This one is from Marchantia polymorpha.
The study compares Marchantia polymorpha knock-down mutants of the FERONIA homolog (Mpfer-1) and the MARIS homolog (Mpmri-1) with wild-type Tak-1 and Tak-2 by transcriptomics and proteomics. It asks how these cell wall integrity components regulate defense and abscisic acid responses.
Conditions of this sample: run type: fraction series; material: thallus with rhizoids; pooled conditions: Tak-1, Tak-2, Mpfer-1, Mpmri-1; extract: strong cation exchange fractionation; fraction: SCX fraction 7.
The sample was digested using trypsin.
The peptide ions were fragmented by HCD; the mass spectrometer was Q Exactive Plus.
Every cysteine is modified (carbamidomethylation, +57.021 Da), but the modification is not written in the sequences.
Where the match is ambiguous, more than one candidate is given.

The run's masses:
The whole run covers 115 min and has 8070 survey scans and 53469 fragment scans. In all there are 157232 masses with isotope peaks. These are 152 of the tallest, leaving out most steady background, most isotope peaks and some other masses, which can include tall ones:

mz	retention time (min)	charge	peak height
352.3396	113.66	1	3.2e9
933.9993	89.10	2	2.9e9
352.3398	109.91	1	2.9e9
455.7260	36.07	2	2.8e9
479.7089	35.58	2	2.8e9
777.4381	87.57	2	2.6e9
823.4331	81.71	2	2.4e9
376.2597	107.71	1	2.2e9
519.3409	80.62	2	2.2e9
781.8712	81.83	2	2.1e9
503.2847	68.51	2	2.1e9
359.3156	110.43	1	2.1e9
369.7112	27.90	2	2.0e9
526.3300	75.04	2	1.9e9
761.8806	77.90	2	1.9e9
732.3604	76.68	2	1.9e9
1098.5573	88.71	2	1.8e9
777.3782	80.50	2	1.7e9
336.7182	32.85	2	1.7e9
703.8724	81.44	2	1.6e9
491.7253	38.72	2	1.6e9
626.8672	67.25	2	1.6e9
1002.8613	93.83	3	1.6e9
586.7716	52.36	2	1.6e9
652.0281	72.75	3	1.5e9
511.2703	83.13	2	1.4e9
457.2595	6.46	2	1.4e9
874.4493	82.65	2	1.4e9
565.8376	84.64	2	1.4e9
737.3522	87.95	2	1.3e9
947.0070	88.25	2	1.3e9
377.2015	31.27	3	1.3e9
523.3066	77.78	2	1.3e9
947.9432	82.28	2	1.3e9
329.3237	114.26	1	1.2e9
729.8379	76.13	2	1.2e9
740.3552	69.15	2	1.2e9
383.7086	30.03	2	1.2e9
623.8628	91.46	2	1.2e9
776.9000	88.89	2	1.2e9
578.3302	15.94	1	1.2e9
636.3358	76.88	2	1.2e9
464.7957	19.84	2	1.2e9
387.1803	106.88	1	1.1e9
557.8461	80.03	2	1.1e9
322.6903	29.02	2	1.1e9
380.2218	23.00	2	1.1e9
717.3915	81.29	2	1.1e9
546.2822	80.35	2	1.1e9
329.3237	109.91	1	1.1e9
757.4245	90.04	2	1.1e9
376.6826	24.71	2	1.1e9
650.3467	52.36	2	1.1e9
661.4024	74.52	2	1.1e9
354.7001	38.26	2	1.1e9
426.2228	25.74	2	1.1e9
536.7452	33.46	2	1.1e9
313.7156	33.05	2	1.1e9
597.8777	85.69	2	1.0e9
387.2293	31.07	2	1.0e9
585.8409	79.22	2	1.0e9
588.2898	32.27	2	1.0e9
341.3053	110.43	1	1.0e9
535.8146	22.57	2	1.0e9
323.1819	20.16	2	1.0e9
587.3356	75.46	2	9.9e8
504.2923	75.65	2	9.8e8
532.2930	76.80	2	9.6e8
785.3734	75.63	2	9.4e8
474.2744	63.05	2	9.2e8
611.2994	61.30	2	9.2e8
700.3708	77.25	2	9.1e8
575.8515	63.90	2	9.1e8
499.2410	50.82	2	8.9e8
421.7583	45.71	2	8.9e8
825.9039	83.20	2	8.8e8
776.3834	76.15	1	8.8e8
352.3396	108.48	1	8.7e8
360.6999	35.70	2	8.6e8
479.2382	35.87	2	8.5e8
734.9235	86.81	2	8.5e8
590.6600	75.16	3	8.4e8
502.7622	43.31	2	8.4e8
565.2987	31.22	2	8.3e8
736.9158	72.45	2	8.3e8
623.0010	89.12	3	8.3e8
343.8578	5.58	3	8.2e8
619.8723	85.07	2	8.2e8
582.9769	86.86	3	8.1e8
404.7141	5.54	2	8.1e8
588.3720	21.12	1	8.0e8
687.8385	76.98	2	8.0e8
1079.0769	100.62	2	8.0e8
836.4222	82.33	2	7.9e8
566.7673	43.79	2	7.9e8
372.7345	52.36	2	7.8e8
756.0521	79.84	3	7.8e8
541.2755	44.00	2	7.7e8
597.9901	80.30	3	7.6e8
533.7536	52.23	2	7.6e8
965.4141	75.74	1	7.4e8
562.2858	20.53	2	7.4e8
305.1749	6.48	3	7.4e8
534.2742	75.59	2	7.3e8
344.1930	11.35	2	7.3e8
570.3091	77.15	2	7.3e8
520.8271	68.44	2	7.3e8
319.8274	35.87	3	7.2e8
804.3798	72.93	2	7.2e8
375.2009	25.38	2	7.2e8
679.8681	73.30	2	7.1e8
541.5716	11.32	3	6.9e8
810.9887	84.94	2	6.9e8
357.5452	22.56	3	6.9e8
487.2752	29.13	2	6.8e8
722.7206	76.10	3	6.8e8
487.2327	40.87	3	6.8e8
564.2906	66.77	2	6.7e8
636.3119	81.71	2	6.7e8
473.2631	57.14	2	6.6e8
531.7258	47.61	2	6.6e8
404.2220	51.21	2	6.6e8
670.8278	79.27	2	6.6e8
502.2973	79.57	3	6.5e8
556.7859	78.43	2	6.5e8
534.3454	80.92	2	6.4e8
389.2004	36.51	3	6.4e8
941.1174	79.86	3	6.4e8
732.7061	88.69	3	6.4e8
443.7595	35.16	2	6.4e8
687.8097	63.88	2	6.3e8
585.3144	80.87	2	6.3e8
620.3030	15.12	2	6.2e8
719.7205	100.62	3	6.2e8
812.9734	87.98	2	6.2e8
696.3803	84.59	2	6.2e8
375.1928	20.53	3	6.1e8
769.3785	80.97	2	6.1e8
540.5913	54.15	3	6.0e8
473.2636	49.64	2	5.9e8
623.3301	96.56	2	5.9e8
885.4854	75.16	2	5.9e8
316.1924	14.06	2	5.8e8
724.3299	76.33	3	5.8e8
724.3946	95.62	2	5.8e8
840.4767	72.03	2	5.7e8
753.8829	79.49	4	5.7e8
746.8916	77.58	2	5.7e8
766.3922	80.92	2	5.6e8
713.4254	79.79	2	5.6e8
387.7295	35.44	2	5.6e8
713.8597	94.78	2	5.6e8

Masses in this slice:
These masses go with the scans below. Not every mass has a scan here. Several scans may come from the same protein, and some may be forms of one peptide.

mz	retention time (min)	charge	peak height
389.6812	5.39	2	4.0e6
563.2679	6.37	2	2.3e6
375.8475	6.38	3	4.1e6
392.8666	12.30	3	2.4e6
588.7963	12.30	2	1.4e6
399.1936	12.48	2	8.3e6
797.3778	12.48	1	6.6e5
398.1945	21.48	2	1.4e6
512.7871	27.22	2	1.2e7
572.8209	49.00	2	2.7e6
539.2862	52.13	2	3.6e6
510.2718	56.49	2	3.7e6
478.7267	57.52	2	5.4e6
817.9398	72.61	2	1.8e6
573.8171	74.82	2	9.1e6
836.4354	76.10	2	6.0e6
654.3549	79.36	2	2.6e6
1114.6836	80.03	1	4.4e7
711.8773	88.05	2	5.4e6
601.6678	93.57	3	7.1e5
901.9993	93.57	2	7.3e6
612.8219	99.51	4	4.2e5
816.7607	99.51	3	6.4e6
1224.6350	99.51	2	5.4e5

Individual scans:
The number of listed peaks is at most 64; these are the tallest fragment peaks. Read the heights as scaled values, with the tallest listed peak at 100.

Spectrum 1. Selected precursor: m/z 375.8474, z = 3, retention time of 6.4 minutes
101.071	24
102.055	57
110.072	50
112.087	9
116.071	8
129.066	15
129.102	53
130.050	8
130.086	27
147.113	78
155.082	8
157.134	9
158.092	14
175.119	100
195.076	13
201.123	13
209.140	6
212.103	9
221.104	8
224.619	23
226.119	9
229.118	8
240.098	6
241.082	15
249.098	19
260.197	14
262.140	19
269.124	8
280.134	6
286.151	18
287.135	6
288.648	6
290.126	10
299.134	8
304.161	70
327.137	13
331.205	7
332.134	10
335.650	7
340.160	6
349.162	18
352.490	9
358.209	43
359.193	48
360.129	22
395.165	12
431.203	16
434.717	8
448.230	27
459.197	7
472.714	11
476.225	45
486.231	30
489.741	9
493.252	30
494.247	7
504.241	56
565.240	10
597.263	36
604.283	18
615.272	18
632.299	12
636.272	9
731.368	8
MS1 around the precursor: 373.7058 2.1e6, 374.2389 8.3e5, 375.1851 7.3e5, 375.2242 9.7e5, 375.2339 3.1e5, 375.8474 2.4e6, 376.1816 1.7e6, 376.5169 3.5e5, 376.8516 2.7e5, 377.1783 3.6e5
What each peak is:
175.119,y1
304.161,y2
504.241,y4
632.299,y5
731.368,y6
434.717,y7(2+)
395.165,b3
158.092,y1-NH3
286.151,y2-H2O
287.135,y2-NH3
486.231,y4-H2O
615.272,y5-NH3
489.741,y8-H2O(2+)
240.098,b2-H2O
241.082,b2-NH3
476.225,b4-H2O
604.283,b5-H2O
102.055,a1
493.252,int. QHVQ
101.071,Imm-Q
110.072,Imm-H
112.087,Imm-R-NH3
Leading candidate: EQHVQEAER
Est. probability: 0.99
Source protein: Tetratricopeptide repeat-containing protein (Mp_6g11040, A0AAF6BQS7)

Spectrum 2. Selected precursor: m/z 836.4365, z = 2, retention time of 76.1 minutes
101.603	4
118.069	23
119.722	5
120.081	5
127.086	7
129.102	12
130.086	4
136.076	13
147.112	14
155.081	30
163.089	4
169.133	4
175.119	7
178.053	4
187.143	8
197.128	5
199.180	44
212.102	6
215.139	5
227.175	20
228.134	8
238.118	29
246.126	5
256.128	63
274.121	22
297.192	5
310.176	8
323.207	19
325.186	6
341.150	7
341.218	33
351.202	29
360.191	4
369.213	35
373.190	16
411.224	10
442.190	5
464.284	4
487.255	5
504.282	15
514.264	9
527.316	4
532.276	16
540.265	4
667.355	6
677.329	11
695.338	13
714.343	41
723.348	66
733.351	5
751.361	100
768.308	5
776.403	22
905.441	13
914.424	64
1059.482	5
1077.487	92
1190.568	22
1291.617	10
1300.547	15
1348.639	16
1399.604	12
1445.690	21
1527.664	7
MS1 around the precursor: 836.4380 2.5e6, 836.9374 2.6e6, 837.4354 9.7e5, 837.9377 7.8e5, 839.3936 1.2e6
What each peak is:
147.112,y1
310.176,y2
411.224,y3
540.265,y4
751.361,y6
914.424,y7
1077.487,y8
1190.568,y9
1291.617,y10
1348.639,y11
1445.690,y12
723.348,y12(2+)
227.175,b2
129.102,y1-H2O
130.086,y1-NH3
733.351,y6-H2O
1059.482,y8-H2O
714.343,y12-H2O(2+)
464.284,b5-H2O
199.180,a2
127.086,int. PG-CO
155.081,int. PG
187.143,int. TI-CO
197.128,int. TI-H2O
212.102,int. PN
215.139,int. TI
238.118,int. PGT-H2O
256.128,int. PGT
369.213,int. LPGT
442.190,int. PNET
532.276,int. PGTIY
695.338,int. PGTIYY
136.076,Imm-Y
Leading candidate: ILPGTIYYPNETYK
Est. probability: 0.99
Source protein: DNA-directed RNA polymerase subunit beta'' (rpoC2, P06274)

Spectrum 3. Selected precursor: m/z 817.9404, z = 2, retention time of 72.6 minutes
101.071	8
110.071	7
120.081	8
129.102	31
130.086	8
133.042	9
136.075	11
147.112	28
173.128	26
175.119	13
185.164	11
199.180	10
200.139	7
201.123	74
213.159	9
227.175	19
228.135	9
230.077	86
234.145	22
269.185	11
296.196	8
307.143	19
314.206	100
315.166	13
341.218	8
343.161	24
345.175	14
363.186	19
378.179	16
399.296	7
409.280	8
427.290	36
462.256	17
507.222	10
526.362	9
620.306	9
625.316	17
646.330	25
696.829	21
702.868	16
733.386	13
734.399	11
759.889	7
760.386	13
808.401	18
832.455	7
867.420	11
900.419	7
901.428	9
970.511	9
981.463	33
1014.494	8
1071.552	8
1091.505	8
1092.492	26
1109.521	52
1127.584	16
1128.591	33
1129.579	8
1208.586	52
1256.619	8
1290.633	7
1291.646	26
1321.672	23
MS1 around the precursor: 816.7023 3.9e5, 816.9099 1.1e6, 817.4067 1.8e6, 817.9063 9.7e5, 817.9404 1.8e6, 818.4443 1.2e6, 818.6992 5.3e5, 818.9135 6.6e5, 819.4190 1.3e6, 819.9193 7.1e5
What each peak is:
147.112,y1
234.145,y2
363.186,y3
462.256,y4
625.316,y5
867.420,y7
981.463,y8
1109.521,y9
1208.586,y10
1321.672,y11
201.123,b2
314.206,b3
427.290,b4
526.362,b5
129.102,y1-H2O
130.086,y1-NH3
345.175,y3-H2O
1091.505,y9-H2O
1092.492,y9-NH3
296.196,b3-H2O
409.280,b4-H2O
173.128,a2
399.296,a4
185.164,int. LV-CO
199.180,int. LL-CO
200.139,int. VQ-CO
213.159,int. LV
227.175,int. LL
228.135,int. VQ
341.218,int. LVQ
101.071,Imm-Q
136.075,Imm-Y
Leading candidate: SLLLVQNNQYVESK
Est. probability: 0.99
Source protein: DNA-directed RNA polymerase subunit beta'' (rpoC2, P06274)

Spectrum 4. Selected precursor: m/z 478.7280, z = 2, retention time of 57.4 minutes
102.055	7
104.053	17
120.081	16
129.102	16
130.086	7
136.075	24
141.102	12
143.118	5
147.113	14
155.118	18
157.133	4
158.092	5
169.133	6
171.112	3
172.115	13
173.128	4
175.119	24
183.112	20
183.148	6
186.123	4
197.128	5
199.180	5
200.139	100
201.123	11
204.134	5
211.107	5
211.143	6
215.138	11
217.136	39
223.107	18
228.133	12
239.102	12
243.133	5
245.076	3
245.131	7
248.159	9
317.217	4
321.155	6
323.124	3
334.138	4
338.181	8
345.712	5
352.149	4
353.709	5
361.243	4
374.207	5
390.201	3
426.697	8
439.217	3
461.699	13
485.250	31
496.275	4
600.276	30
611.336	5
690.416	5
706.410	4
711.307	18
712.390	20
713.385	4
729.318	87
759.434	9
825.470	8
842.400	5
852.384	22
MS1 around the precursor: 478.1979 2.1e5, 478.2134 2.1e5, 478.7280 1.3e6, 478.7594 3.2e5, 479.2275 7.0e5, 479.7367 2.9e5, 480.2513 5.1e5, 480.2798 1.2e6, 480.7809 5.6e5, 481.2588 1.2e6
What each peak is:
175.119,y1
338.181,y2
485.250,y3
600.276,y4
729.318,y5
842.400,y6
228.133,b2
158.092,y1-NH3
321.155,y2-NH3
711.307,y5-H2O
211.107,b2-NH3
200.139,a2
215.138,int. IE-CO
243.133,int. IE
245.076,int. ED
102.055,Imm-E
120.081,Imm-F
136.075,Imm-Y
Leading candidate: NIEDFYR
Est. probability: 0.99
Source protein: Protein kinase domain-containing protein (AXG93_2145s1330, A0A176VYG1)

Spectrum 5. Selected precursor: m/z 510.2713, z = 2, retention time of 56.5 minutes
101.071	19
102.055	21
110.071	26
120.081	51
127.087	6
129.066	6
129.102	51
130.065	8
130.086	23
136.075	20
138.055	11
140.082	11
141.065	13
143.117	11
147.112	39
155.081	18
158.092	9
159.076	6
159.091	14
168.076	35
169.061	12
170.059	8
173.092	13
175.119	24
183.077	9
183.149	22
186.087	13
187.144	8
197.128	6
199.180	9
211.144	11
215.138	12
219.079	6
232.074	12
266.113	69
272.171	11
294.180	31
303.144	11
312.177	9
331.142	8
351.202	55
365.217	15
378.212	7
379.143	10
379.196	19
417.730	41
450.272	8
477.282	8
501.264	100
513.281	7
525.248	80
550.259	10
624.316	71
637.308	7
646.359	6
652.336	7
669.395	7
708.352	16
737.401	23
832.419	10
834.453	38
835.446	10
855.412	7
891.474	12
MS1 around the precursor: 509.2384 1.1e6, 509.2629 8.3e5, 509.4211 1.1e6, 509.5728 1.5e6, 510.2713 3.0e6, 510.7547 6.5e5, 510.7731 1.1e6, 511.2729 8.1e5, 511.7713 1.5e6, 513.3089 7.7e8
What each peak is:
147.112,y1
294.180,y2
365.217,y3
525.248,y4
624.316,y5
737.401,y6
834.453,y7
417.730,y7(2+)
891.474,y8
186.087,b2
129.102,y1-H2O
130.086,y1-NH3
168.076,b2-H2O
169.061,b2-NH3
266.113,b3-NH3
378.212,b4-H2O
379.196,b4-NH3
477.282,b5-H2O
637.308,b6-H2O
708.352,b7-H2O
855.412,b8-H2O
101.071,a1
158.092,a2
501.264,parent-H2O(2+)
127.087,int. GP-CO
155.081,int. GP
183.149,int. PL-CO
211.144,int. PL
232.074,int. CA
331.142,int. VCA
379.143,int. CAF
120.081,Imm-F
Leading candidate: QGPLVCAFK
Est. probability: 0.99
Source protein: Mitochondrial import inner membrane translocase subunit TIM22 (AXG93_857s1440, A0A176WE12)

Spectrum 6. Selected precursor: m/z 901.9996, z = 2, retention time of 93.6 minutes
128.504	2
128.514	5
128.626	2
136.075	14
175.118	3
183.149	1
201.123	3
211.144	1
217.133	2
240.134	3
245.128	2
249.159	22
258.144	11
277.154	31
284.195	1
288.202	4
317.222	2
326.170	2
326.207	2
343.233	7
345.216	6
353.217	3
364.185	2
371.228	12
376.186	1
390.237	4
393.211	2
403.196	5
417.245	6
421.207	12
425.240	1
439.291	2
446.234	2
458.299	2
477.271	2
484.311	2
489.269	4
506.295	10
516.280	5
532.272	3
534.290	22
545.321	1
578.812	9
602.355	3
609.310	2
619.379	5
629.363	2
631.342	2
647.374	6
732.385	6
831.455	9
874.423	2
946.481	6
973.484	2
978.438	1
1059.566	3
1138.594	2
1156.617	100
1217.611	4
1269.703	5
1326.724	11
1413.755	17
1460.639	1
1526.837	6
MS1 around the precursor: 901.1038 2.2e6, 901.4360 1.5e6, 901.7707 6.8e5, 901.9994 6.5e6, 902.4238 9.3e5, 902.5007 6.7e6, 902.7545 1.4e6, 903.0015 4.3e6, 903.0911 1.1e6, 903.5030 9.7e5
What each peak is:
175.118,y1
288.202,y2
417.245,y3
532.272,y4
631.342,y5
732.385,y6
831.455,y7
946.481,y8
1059.566,y9
1156.617,y10
578.812,y10(2+)
1269.703,y11
1326.724,y12
1413.755,y13
1526.837,y14
277.154,b2
390.237,b3
477.271,b4
534.290,b5
647.374,b6
516.280,b5-H2O
629.363,b6-H2O
249.159,a2
506.295,a5
619.379,a6
183.149,int. LP-CO
201.123,int. IS
211.144,int. LP
240.134,int. ISG-H2O
258.144,int. ISG
326.170,int. PLD
364.185,int. YIS
371.228,int. ISGL
421.207,int. YISG
425.240,int. PLDV
136.075,Imm-Y
Leading candidate: IYISGLPLDVTVDELR
Est. probability: 0.99
Source protein: RRM domain-containing protein (AXG93_613s1070, A0A176VKP4)

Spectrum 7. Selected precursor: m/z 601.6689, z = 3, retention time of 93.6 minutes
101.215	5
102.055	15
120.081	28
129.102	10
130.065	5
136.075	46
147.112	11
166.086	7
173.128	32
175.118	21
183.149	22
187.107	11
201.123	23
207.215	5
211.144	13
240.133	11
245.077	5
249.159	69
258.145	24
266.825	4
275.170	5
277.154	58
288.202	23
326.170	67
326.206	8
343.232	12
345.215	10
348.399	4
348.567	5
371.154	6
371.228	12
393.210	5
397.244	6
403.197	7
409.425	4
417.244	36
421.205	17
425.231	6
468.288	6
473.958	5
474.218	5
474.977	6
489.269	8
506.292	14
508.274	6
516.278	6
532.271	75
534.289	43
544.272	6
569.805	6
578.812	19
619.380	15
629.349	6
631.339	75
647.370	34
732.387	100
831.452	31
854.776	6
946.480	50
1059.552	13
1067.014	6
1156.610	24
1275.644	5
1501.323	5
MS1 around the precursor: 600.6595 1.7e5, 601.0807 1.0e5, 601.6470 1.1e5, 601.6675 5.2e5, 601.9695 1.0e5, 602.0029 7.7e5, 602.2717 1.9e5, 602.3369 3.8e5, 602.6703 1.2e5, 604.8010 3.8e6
The same neutral mass as scan 6, at another charge and at about the same time. Recurring here: scan 6's y3, y4, y5, y6, y7, y8, y10 and y10(2+).
What each peak is:
175.118,y1
288.202,y2
417.244,y3
532.271,y4
631.339,y5
732.387,y6
831.452,y7
946.480,y8
1156.610,y10
578.812,y10(2+)
277.154,b2
534.289,b5
647.370,b6
569.805,y10-H2O(2+)
516.278,b5-H2O
249.159,a2
506.292,a5
619.380,a6
173.128,int. IS-CO
183.149,int. LP-CO
201.123,int. IS
211.144,int. LP
240.133,int. ISG-H2O
245.077,int. DE
258.145,int. ISG
326.170,int. PLD
371.228,int. ISGL
421.205,int. YISG
102.055,Imm-E
136.075,Imm-Y
Leading candidate: IYISGLPLDVTVDELR
Est. probability: 0.99
Source protein: RRM domain-containing protein (AXG93_613s1070, A0A176VKP4)

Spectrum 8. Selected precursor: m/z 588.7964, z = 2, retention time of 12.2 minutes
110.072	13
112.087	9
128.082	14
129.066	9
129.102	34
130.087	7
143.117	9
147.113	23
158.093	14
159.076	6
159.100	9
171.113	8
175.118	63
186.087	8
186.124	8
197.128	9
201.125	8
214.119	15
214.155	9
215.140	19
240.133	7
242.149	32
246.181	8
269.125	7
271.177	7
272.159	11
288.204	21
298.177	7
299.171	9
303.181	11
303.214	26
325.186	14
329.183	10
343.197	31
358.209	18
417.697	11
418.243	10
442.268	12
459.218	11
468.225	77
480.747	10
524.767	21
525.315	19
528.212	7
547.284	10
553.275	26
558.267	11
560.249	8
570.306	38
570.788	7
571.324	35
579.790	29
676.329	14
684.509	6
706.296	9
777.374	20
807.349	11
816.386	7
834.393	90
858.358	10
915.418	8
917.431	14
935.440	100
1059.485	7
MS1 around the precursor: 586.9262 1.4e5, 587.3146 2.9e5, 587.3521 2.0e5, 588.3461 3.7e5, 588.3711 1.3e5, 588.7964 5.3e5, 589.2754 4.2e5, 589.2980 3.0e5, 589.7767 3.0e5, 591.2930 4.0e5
What each peak is:
147.113,y1
303.214,y2
418.243,y3
547.284,y4
676.329,y5
777.374,y6
834.393,y7
417.697,y7(2+)
935.440,y8
468.225,y8(2+)
524.767,y9(2+)
553.275,y10(2+)
129.066,b2
242.149,b3
343.197,b4
129.102,y1-H2O
130.087,y1-NH3
816.386,y7-H2O
917.431,y8-H2O
459.218,y8-H2O(2+)
325.186,b4-H2O
214.155,a3
579.790,parent-H2O(2+)
143.117,int. GI-CO
159.076,int. TG
171.113,int. GI
197.128,int. IT-H2O
215.140,int. IT
272.159,int. GIT
329.183,int. GITG
112.087,Imm-R-NH3
Leading candidate: AGITGTEEDRK
Est. probability: 0.99
Source protein: Tetratricopeptide repeat-containing protein (Mp_6g11040, A0AAF6BQS7)

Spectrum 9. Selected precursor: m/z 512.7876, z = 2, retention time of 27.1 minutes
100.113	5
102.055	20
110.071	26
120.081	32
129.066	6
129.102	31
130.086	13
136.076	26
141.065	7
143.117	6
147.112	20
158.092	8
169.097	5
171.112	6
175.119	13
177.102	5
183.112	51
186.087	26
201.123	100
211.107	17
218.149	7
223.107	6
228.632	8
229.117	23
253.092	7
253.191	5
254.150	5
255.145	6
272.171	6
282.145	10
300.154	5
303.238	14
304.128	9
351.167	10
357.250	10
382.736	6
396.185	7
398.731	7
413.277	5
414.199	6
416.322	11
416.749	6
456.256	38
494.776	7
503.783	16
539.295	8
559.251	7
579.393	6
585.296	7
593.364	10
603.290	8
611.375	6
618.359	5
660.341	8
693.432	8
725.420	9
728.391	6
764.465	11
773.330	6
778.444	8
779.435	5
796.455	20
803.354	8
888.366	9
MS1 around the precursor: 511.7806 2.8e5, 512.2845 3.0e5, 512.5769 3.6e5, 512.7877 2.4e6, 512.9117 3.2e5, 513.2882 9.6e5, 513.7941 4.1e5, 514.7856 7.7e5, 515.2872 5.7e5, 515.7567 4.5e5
What each peak is: none
Leading candidate: unknown

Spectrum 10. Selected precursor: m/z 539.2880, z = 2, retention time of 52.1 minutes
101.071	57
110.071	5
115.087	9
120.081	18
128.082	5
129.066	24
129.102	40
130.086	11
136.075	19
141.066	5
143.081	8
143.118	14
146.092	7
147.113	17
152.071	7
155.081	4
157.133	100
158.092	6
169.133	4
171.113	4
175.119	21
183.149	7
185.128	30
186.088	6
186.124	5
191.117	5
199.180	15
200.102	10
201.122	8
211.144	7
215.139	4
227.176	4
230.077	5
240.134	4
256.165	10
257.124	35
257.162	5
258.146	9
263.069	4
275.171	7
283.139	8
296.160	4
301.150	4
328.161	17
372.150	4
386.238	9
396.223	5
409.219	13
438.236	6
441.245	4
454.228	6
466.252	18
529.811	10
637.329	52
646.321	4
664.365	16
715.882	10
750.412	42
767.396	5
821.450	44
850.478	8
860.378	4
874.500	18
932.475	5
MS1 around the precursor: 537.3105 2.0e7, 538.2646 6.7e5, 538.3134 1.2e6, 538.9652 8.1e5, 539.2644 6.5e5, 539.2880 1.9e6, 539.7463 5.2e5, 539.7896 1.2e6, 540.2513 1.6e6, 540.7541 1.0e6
What each peak is:
175.119,y1
409.219,y3
637.329,y5
750.412,y6
821.450,y7
129.066,b2
257.124,b3
328.161,b4
441.245,b5
158.092,y1-NH3
932.475,y8-NH3
466.252,y8-H2O(2+)
101.071,a2
157.133,int. AL-CO
185.128,int. AL
200.102,int. AQ
136.075,Imm-Y
Leading candidate: GAQALVEAYR
Est. probability: 0.99
Source protein: Uncharacterized protein (AXG93_4530s1060, A0A176VUC5)

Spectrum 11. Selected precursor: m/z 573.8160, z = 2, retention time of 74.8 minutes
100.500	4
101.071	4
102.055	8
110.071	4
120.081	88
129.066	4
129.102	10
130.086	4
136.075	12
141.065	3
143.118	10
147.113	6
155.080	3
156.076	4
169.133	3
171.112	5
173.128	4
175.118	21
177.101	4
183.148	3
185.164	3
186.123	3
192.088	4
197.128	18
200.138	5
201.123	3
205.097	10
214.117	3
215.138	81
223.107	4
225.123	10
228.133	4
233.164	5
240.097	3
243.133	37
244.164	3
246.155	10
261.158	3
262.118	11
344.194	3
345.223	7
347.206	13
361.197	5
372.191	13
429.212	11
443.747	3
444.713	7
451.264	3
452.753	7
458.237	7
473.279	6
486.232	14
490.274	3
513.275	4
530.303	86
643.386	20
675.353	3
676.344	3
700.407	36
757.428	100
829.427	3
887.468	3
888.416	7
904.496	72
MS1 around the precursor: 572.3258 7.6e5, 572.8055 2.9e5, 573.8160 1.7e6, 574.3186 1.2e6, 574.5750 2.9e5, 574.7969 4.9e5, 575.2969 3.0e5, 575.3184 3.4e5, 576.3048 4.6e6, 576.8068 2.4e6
What each peak is:
175.118,y1
246.155,y2
345.223,y3
473.279,y4
530.303,y5
643.386,y6
700.407,y7
757.428,y8
904.496,y9
452.753,y9(2+)
243.133,b2
513.275,y5-NH3
887.468,y9-NH3
225.123,b2-H2O
372.191,b3-H2O
429.212,b4-H2O
486.232,b5-H2O
102.055,a1
215.138,a2
143.118,int. GI-CO
171.112,int. GI
177.101,int. FG-CO
200.138,int. QV-CO
205.097,int. FG
228.133,int. QV
233.164,int. LF-CO
261.158,int. LF
262.118,int. FGG
101.071,Imm-Q
120.081,Imm-F
Leading candidate: ELFGGIGQVAR
Est. probability: 0.99
Source protein: RRM domain-containing protein (AXG93_613s1070, A0A176VKP4)

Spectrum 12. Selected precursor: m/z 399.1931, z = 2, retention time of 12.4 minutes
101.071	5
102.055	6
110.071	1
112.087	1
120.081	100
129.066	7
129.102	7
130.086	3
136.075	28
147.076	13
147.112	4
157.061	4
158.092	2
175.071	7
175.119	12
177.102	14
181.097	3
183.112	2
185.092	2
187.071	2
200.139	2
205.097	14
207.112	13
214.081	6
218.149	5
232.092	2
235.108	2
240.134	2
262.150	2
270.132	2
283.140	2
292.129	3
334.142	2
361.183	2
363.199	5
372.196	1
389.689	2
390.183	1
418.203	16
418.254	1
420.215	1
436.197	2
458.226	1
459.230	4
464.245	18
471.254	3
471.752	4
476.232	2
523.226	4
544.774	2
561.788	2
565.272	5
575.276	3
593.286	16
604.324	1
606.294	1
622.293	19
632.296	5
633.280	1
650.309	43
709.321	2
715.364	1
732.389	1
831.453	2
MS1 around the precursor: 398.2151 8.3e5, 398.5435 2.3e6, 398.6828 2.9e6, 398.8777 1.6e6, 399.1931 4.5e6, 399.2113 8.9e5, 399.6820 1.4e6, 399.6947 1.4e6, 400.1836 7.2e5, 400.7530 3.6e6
What each peak is:
175.119,y1
262.150,y2
363.199,y3
464.245,y4
593.286,y5
650.309,y6
205.097,b2
334.142,b3
158.092,y1-NH3
575.276,y5-H2O
632.296,y6-H2O
633.280,y6-NH3
177.102,a2
390.183,parent-H2O(2+)
187.071,int. GE
102.055,Imm-E
112.087,Imm-R-NH3
120.081,Imm-F
Leading candidate: FGETTSR
Est. probability: 0.99
Source protein: Uncharacterized protein (MARPO_0030s0051, A0A2R6X872)
Another precursor seems to contribute: SSGFGADR [z=2] - b2 175.071, b3 232.092, y3 361.183, y4 418.203, y5 565.272, y6 622.293, y7 709.321

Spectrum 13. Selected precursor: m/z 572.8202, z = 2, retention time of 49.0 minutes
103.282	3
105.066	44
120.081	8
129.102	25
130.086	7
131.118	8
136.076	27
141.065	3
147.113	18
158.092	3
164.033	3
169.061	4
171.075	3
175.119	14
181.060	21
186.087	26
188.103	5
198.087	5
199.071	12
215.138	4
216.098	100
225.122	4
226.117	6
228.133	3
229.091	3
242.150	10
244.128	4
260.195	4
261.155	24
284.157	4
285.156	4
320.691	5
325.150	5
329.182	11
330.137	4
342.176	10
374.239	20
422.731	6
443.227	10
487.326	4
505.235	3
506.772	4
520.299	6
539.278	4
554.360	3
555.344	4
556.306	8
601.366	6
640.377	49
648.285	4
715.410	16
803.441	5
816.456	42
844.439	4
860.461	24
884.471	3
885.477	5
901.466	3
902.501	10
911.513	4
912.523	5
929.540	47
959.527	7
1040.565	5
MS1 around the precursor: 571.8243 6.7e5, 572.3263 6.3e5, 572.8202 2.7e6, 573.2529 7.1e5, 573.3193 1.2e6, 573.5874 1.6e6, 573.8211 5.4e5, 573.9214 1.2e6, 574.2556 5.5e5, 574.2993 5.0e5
What each peak is:
147.113,y1
261.155,y2
374.239,y3
487.326,y4
601.366,y5
715.410,y6
816.456,y7
929.540,y8
216.098,b2
329.182,b3
129.102,y1-H2O
130.086,y1-NH3
244.128,y2-NH3
912.523,y8-NH3
1040.565,y9-NH3
520.299,y9-H2O(2+)
198.087,b2-H2O
199.071,b2-NH3
188.103,a2
215.138,int. LT
228.133,int. NI
229.091,int. NN
242.150,int. QL
342.176,int. NNI
443.227,int. LTNN
Leading candidate: SQLTNNILNK
Est. probability: 0.99
Source protein: DNA-directed RNA polymerase subunit beta'' (rpoC2, P06274)

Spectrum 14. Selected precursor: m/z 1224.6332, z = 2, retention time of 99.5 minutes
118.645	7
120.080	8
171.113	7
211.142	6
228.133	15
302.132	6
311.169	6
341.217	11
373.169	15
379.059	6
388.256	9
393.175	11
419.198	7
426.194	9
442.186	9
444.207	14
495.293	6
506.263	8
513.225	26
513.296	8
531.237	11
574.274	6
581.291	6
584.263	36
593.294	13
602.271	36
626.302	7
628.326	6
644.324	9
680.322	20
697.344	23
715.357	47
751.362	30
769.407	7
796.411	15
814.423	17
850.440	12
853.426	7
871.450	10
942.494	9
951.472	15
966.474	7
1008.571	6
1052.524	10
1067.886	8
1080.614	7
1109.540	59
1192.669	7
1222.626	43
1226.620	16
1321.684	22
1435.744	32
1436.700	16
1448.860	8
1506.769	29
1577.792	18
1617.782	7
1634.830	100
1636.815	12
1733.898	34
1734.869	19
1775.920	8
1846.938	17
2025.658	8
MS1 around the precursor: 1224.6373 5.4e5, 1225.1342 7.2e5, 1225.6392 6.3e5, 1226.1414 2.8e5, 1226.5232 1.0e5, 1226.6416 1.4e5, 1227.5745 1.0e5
What each peak is:
393.175,y3
506.263,y4
593.294,y5
680.322,y6
751.362,y7
850.440,y8
951.472,y9
1052.524,y10
1109.540,y11
1222.626,y12
1321.684,y13
1435.744,y14
1506.769,y15
1577.792,y16
1634.830,y17
1733.898,y18
302.132,b3
373.169,b4
444.207,b5
531.237,b6
602.271,b7
715.357,b8
814.423,b9
871.450,b10
942.494,b11
1226.620,b14
1617.782,y17-NH3
426.194,b5-H2O
513.225,b6-H2O
584.263,b7-H2O
697.344,b8-H2O
796.411,b9-H2O
853.426,b10-H2O
171.113,int. VA
228.133,int. VGA
341.217,int. ALVG
Leading candidate: SDVAASALVGAANVLGTTVASSLMDK
Est. probability: 0.99
Source protein: Major facilitator superfamily (MFS) profile domain-containing protein (AXG93_215s1190, A0A176W2M8)

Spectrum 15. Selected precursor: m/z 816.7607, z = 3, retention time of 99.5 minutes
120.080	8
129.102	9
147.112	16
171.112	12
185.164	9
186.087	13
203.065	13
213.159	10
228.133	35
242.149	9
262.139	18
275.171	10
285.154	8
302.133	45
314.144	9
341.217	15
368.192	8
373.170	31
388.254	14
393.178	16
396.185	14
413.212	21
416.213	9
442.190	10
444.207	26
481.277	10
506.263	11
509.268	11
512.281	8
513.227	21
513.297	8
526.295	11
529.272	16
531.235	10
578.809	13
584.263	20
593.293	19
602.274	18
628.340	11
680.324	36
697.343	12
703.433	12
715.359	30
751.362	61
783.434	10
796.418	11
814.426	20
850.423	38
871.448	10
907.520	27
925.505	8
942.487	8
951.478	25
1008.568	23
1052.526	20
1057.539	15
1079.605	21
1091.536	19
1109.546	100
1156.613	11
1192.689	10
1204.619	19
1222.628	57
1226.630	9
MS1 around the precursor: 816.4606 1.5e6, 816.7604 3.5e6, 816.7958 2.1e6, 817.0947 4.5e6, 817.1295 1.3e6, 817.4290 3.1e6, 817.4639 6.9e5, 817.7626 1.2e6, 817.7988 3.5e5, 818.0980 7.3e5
The same neutral mass as scan 14, in a different charge state and at about the same time. Shared peaks include that scan's y5, y6, y7, y8, y9, y10, y11 and y12.
What each peak is:
147.112,y1
262.139,y2
393.178,y3
506.263,y4
593.293,y5
680.324,y6
751.362,y7
850.423,y8
951.478,y9
1052.526,y10
1109.546,y11
1222.628,y12
203.065,b2
302.133,b3
373.170,b4
444.207,b5
531.235,b6
602.274,b7
715.359,b8
814.426,b9
871.448,b10
942.487,b11
1226.630,b14
129.102,y1-H2O
1091.536,y11-H2O
1204.619,y12-H2O
513.227,b6-H2O
584.263,b7-H2O
697.343,b8-H2O
796.418,b9-H2O
416.213,a5
171.112,int. VA
185.164,int. LV-CO
186.087,int. AN
213.159,int. LV
242.149,int. VAA
285.154,int. ANV
314.144,int. GAAN
Leading candidate: SDVAASALVGAANVLGTTVASSLMDK
Est. probability: 0.99
Source protein: Major facilitator superfamily (MFS) profile domain-containing protein (AXG93_215s1190, A0A176W2M8)
Another precursor seems to contribute: INIFNAAQQGVVIATGFTTIIQK [z=3] - b2 228.133, y2 275.171, b3 341.217, y3 388.254, y6 703.433, y8 907.520, y9 1008.568, b10 1057.539, y10 1079.605, y11 1192.689

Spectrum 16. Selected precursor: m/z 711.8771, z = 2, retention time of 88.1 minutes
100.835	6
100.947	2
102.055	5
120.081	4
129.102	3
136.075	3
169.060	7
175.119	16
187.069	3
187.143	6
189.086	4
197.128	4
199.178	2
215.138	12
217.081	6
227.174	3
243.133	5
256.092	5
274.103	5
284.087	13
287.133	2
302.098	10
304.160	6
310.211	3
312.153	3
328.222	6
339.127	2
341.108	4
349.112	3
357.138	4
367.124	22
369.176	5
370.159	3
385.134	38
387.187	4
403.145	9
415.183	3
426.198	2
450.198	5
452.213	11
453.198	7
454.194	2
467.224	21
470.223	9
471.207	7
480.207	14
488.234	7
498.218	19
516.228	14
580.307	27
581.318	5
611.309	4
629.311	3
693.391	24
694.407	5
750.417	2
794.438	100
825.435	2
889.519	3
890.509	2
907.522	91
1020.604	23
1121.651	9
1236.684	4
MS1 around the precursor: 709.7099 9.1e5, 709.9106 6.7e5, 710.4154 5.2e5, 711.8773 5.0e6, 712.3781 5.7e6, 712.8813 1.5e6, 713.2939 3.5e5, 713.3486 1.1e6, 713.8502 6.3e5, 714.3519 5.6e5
What each peak is:
175.119,y1
304.160,y2
467.224,y3
580.307,y4
693.391,y5
794.438,y6
907.522,y7
1020.604,y8
1121.651,y9
1236.684,y10
187.069,b2
302.098,b3
403.145,b4
516.228,b5
629.311,b6
287.133,y2-NH3
450.198,y3-NH3
889.519,y7-H2O
169.060,b2-H2O
284.087,b3-H2O
385.134,b4-H2O
498.218,b5-H2O
825.435,b8-H2O
102.055,a1
274.103,a3
488.234,a5
187.143,int. TL-CO
189.086,int. DT-CO
197.128,int. TL-H2O
199.178,int. LI-CO
215.138,int. TL
217.081,int. DT
227.174,int. LI
310.211,int. TLI-H2O
328.222,int. TLI
387.187,int. GDTL
136.075,Imm-Y
Leading candidate: EGDTLITLIYER
Est. probability: 0.99
Source protein: DNA-directed RNA polymerase subunit beta'' (rpoC2, P06274)

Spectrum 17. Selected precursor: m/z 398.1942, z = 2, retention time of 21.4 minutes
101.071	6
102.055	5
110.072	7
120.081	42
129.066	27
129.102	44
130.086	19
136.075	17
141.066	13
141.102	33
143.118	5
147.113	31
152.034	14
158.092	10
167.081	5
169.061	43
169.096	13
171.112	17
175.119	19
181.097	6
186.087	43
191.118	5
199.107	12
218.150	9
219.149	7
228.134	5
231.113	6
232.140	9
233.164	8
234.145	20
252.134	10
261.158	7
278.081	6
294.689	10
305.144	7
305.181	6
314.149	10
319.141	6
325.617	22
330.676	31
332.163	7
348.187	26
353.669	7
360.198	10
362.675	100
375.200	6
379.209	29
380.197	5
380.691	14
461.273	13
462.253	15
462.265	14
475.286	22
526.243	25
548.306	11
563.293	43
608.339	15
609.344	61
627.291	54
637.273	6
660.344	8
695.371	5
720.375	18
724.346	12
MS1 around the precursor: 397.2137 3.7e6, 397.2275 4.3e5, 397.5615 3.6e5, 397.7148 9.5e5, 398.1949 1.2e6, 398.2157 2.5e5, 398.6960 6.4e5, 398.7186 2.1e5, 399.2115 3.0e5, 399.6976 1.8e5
What each peak is:
175.119,y1
232.140,y2
379.209,y3
526.243,y4
627.291,y5
314.149,y5(2+)
724.346,y6
362.675,y6(2+)
169.096,b2
158.092,y1-NH3
563.293,y5-CH4SO
305.144,y5-H2O(2+)
660.344,y6-CH4SO
330.676,y6-CH4SO(2+)
353.669,y6-H2O(2+)
252.134,b3-H2O
141.102,a2
120.081,Imm-F
Leading candidate: APTM(ox)FGR
Est. probability: 0.99
Source protein: RRM domain-containing protein (AXG93_613s1070, A0A176VKP4)

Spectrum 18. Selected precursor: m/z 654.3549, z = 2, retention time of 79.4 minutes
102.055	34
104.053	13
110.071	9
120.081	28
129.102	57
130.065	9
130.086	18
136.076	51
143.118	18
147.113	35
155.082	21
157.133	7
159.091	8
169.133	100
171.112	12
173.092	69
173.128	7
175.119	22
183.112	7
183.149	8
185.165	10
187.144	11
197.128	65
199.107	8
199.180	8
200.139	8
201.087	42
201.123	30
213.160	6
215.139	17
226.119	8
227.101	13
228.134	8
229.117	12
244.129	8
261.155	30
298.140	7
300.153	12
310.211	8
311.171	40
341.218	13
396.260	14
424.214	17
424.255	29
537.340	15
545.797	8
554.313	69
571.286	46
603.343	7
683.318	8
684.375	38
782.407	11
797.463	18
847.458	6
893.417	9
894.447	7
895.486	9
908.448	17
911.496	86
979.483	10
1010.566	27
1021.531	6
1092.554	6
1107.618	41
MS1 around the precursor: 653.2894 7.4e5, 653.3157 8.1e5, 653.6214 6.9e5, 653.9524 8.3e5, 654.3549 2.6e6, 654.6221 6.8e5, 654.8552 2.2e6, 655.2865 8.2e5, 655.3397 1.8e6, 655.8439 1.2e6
What each peak is:
147.113,y1
261.155,y2
424.214,y3
571.286,y4
684.375,y5
911.496,y7
1010.566,y8
1107.618,y9
554.313,y9(2+)
201.087,b2
298.140,b3
129.102,y1-H2O
130.086,y1-NH3
244.129,y2-NH3
545.797,y9-NH3(2+)
173.092,a2
169.133,int. PV-CO
197.128,int. PV
199.107,int. EP-CO
200.139,int. NL-CO
227.101,int. EP
228.134,int. NL
311.171,int. PVN
341.218,int. NLI
424.255,int. PVNL
537.340,int. PVNLI
102.055,Imm-E
120.081,Imm-F
136.076,Imm-Y
Leading candidate: AEPVNLIFYNK
Est. probability: 0.99
Source protein: DNA-directed RNA polymerase subunit beta'' (rpoC2, P06274)

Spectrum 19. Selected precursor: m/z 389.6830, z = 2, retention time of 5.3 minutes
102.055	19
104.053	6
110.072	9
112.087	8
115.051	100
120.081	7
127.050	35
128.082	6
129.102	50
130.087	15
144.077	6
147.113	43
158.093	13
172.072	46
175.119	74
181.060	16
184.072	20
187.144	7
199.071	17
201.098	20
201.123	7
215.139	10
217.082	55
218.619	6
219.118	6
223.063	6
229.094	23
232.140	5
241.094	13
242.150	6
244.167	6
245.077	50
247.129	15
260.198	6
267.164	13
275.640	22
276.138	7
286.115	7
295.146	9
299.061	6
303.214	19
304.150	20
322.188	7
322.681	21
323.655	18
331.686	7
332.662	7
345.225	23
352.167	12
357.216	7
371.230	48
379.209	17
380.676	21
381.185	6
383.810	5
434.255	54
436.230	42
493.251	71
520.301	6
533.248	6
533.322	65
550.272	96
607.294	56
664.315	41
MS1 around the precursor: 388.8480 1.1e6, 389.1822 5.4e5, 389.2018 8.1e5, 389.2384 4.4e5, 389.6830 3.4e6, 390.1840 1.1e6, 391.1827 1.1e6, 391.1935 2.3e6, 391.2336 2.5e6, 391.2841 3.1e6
What each peak is:
175.119,y1
322.188,y2
379.209,y3
436.230,y4
493.251,y5
247.129,y5(2+)
550.272,y6
275.640,y6(2+)
607.294,y7
304.150,y7(2+)
664.315,y8
332.662,y8(2+)
115.051,b2
172.072,b3
229.094,b4
286.115,b5
158.093,y1-NH3
533.248,y6-NH3
144.077,a3
201.098,a4
380.676,parent-H2O(2+)
112.087,Imm-R-NH3
120.081,Imm-F
Leading candidate: GGGGGGGGFR
Est. probability: 0.99
Source protein: RRM domain-containing protein (AXG93_613s1070, A0A176VKP4)

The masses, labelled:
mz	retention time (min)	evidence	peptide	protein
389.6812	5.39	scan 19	GGGGGGGGFR	RRM domain-containing protein (A0A176VKP4)
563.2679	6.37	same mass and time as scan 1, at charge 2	EQHVQEAER	Tetratricopeptide repeat-containing protein (A0AAF6BQS7)
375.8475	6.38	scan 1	EQHVQEAER	Tetratricopeptide repeat-containing protein (A0AAF6BQS7)
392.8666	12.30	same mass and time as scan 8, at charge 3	AGITGTEEDRK	Tetratricopeptide repeat-containing protein (A0AAF6BQS7)
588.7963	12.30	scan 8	AGITGTEEDRK	Tetratricopeptide repeat-containing protein (A0AAF6BQS7)
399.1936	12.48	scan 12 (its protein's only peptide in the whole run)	FGETTSR	Uncharacterized protein (A0A2R6X872) (rests on one peptide)
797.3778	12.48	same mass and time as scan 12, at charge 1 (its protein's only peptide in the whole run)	FGETTSR	Uncharacterized protein (A0A2R6X872) (rests on one peptide)
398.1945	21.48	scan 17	APTM(ox)FGR	RRM domain-containing protein (A0A176VKP4)
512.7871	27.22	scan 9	unassigned	-
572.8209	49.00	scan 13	SQLTNNILNK	rpoC2
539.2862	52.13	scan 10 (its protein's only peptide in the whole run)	GAQALVEAYR	Uncharacterized protein (A0A176VUC5) (rests on one peptide)
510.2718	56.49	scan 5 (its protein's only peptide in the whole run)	QGPLVCAFK	Mitochondrial import inner membrane translocase subunit TIM22 (A0A176WE12) (rests on one peptide)
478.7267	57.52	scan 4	NIEDFYR	Protein kinase domain-containing protein (A0A176VYG1)
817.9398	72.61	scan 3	SLLLVQNNQYVESK	rpoC2
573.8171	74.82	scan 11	ELFGGIGQVAR	RRM domain-containing protein (A0A176VKP4)
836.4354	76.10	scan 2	ILPGTIYYPNETYK	rpoC2
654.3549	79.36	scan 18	AEPVNLIFYNK	rpoC2
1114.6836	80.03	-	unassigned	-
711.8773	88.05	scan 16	EGDTLITLIYER	rpoC2
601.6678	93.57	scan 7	IYISGLPLDVTVDELR	RRM domain-containing protein (A0A176VKP4)
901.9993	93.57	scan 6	IYISGLPLDVTVDELR	RRM domain-containing protein (A0A176VKP4)
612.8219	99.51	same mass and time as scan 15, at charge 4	SDVAASALVGAANVLGTTVASSLMDK	Major facilitator superfamily (MFS) profile domain-containing protein (A0A176W2M8)
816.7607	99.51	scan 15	SDVAASALVGAANVLGTTVASSLMDK	Major facilitator superfamily (MFS) profile domain-containing protein (A0A176W2M8)
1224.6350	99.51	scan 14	SDVAASALVGAANVLGTTVASSLMDK	Major facilitator superfamily (MFS) profile domain-containing protein (A0A176W2M8)

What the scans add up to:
- Scans 1 and 8: 2 peptides of Tetratricopeptide repeat-containing protein (Mp_6g11040, A0AAF6BQS7). These scans cover residues 88-98 and 283-291 of its 708 residues.
- Scans 2, 3, 13, 16 and 18: 5 peptides of DNA-directed RNA polymerase subunit beta'' (rpoC2, P06274). These scans cover residues 2-12, 402-415, 536-545, 704-717 and 1118-1129 of its 1386 residues.
- Scans 6, 7, 11, 17 and 19: 4 peptides of RRM domain-containing protein (AXG93_613s1070, A0A176VKP4). These scans cover residues 152-178 and 246-262 of its 287 residues.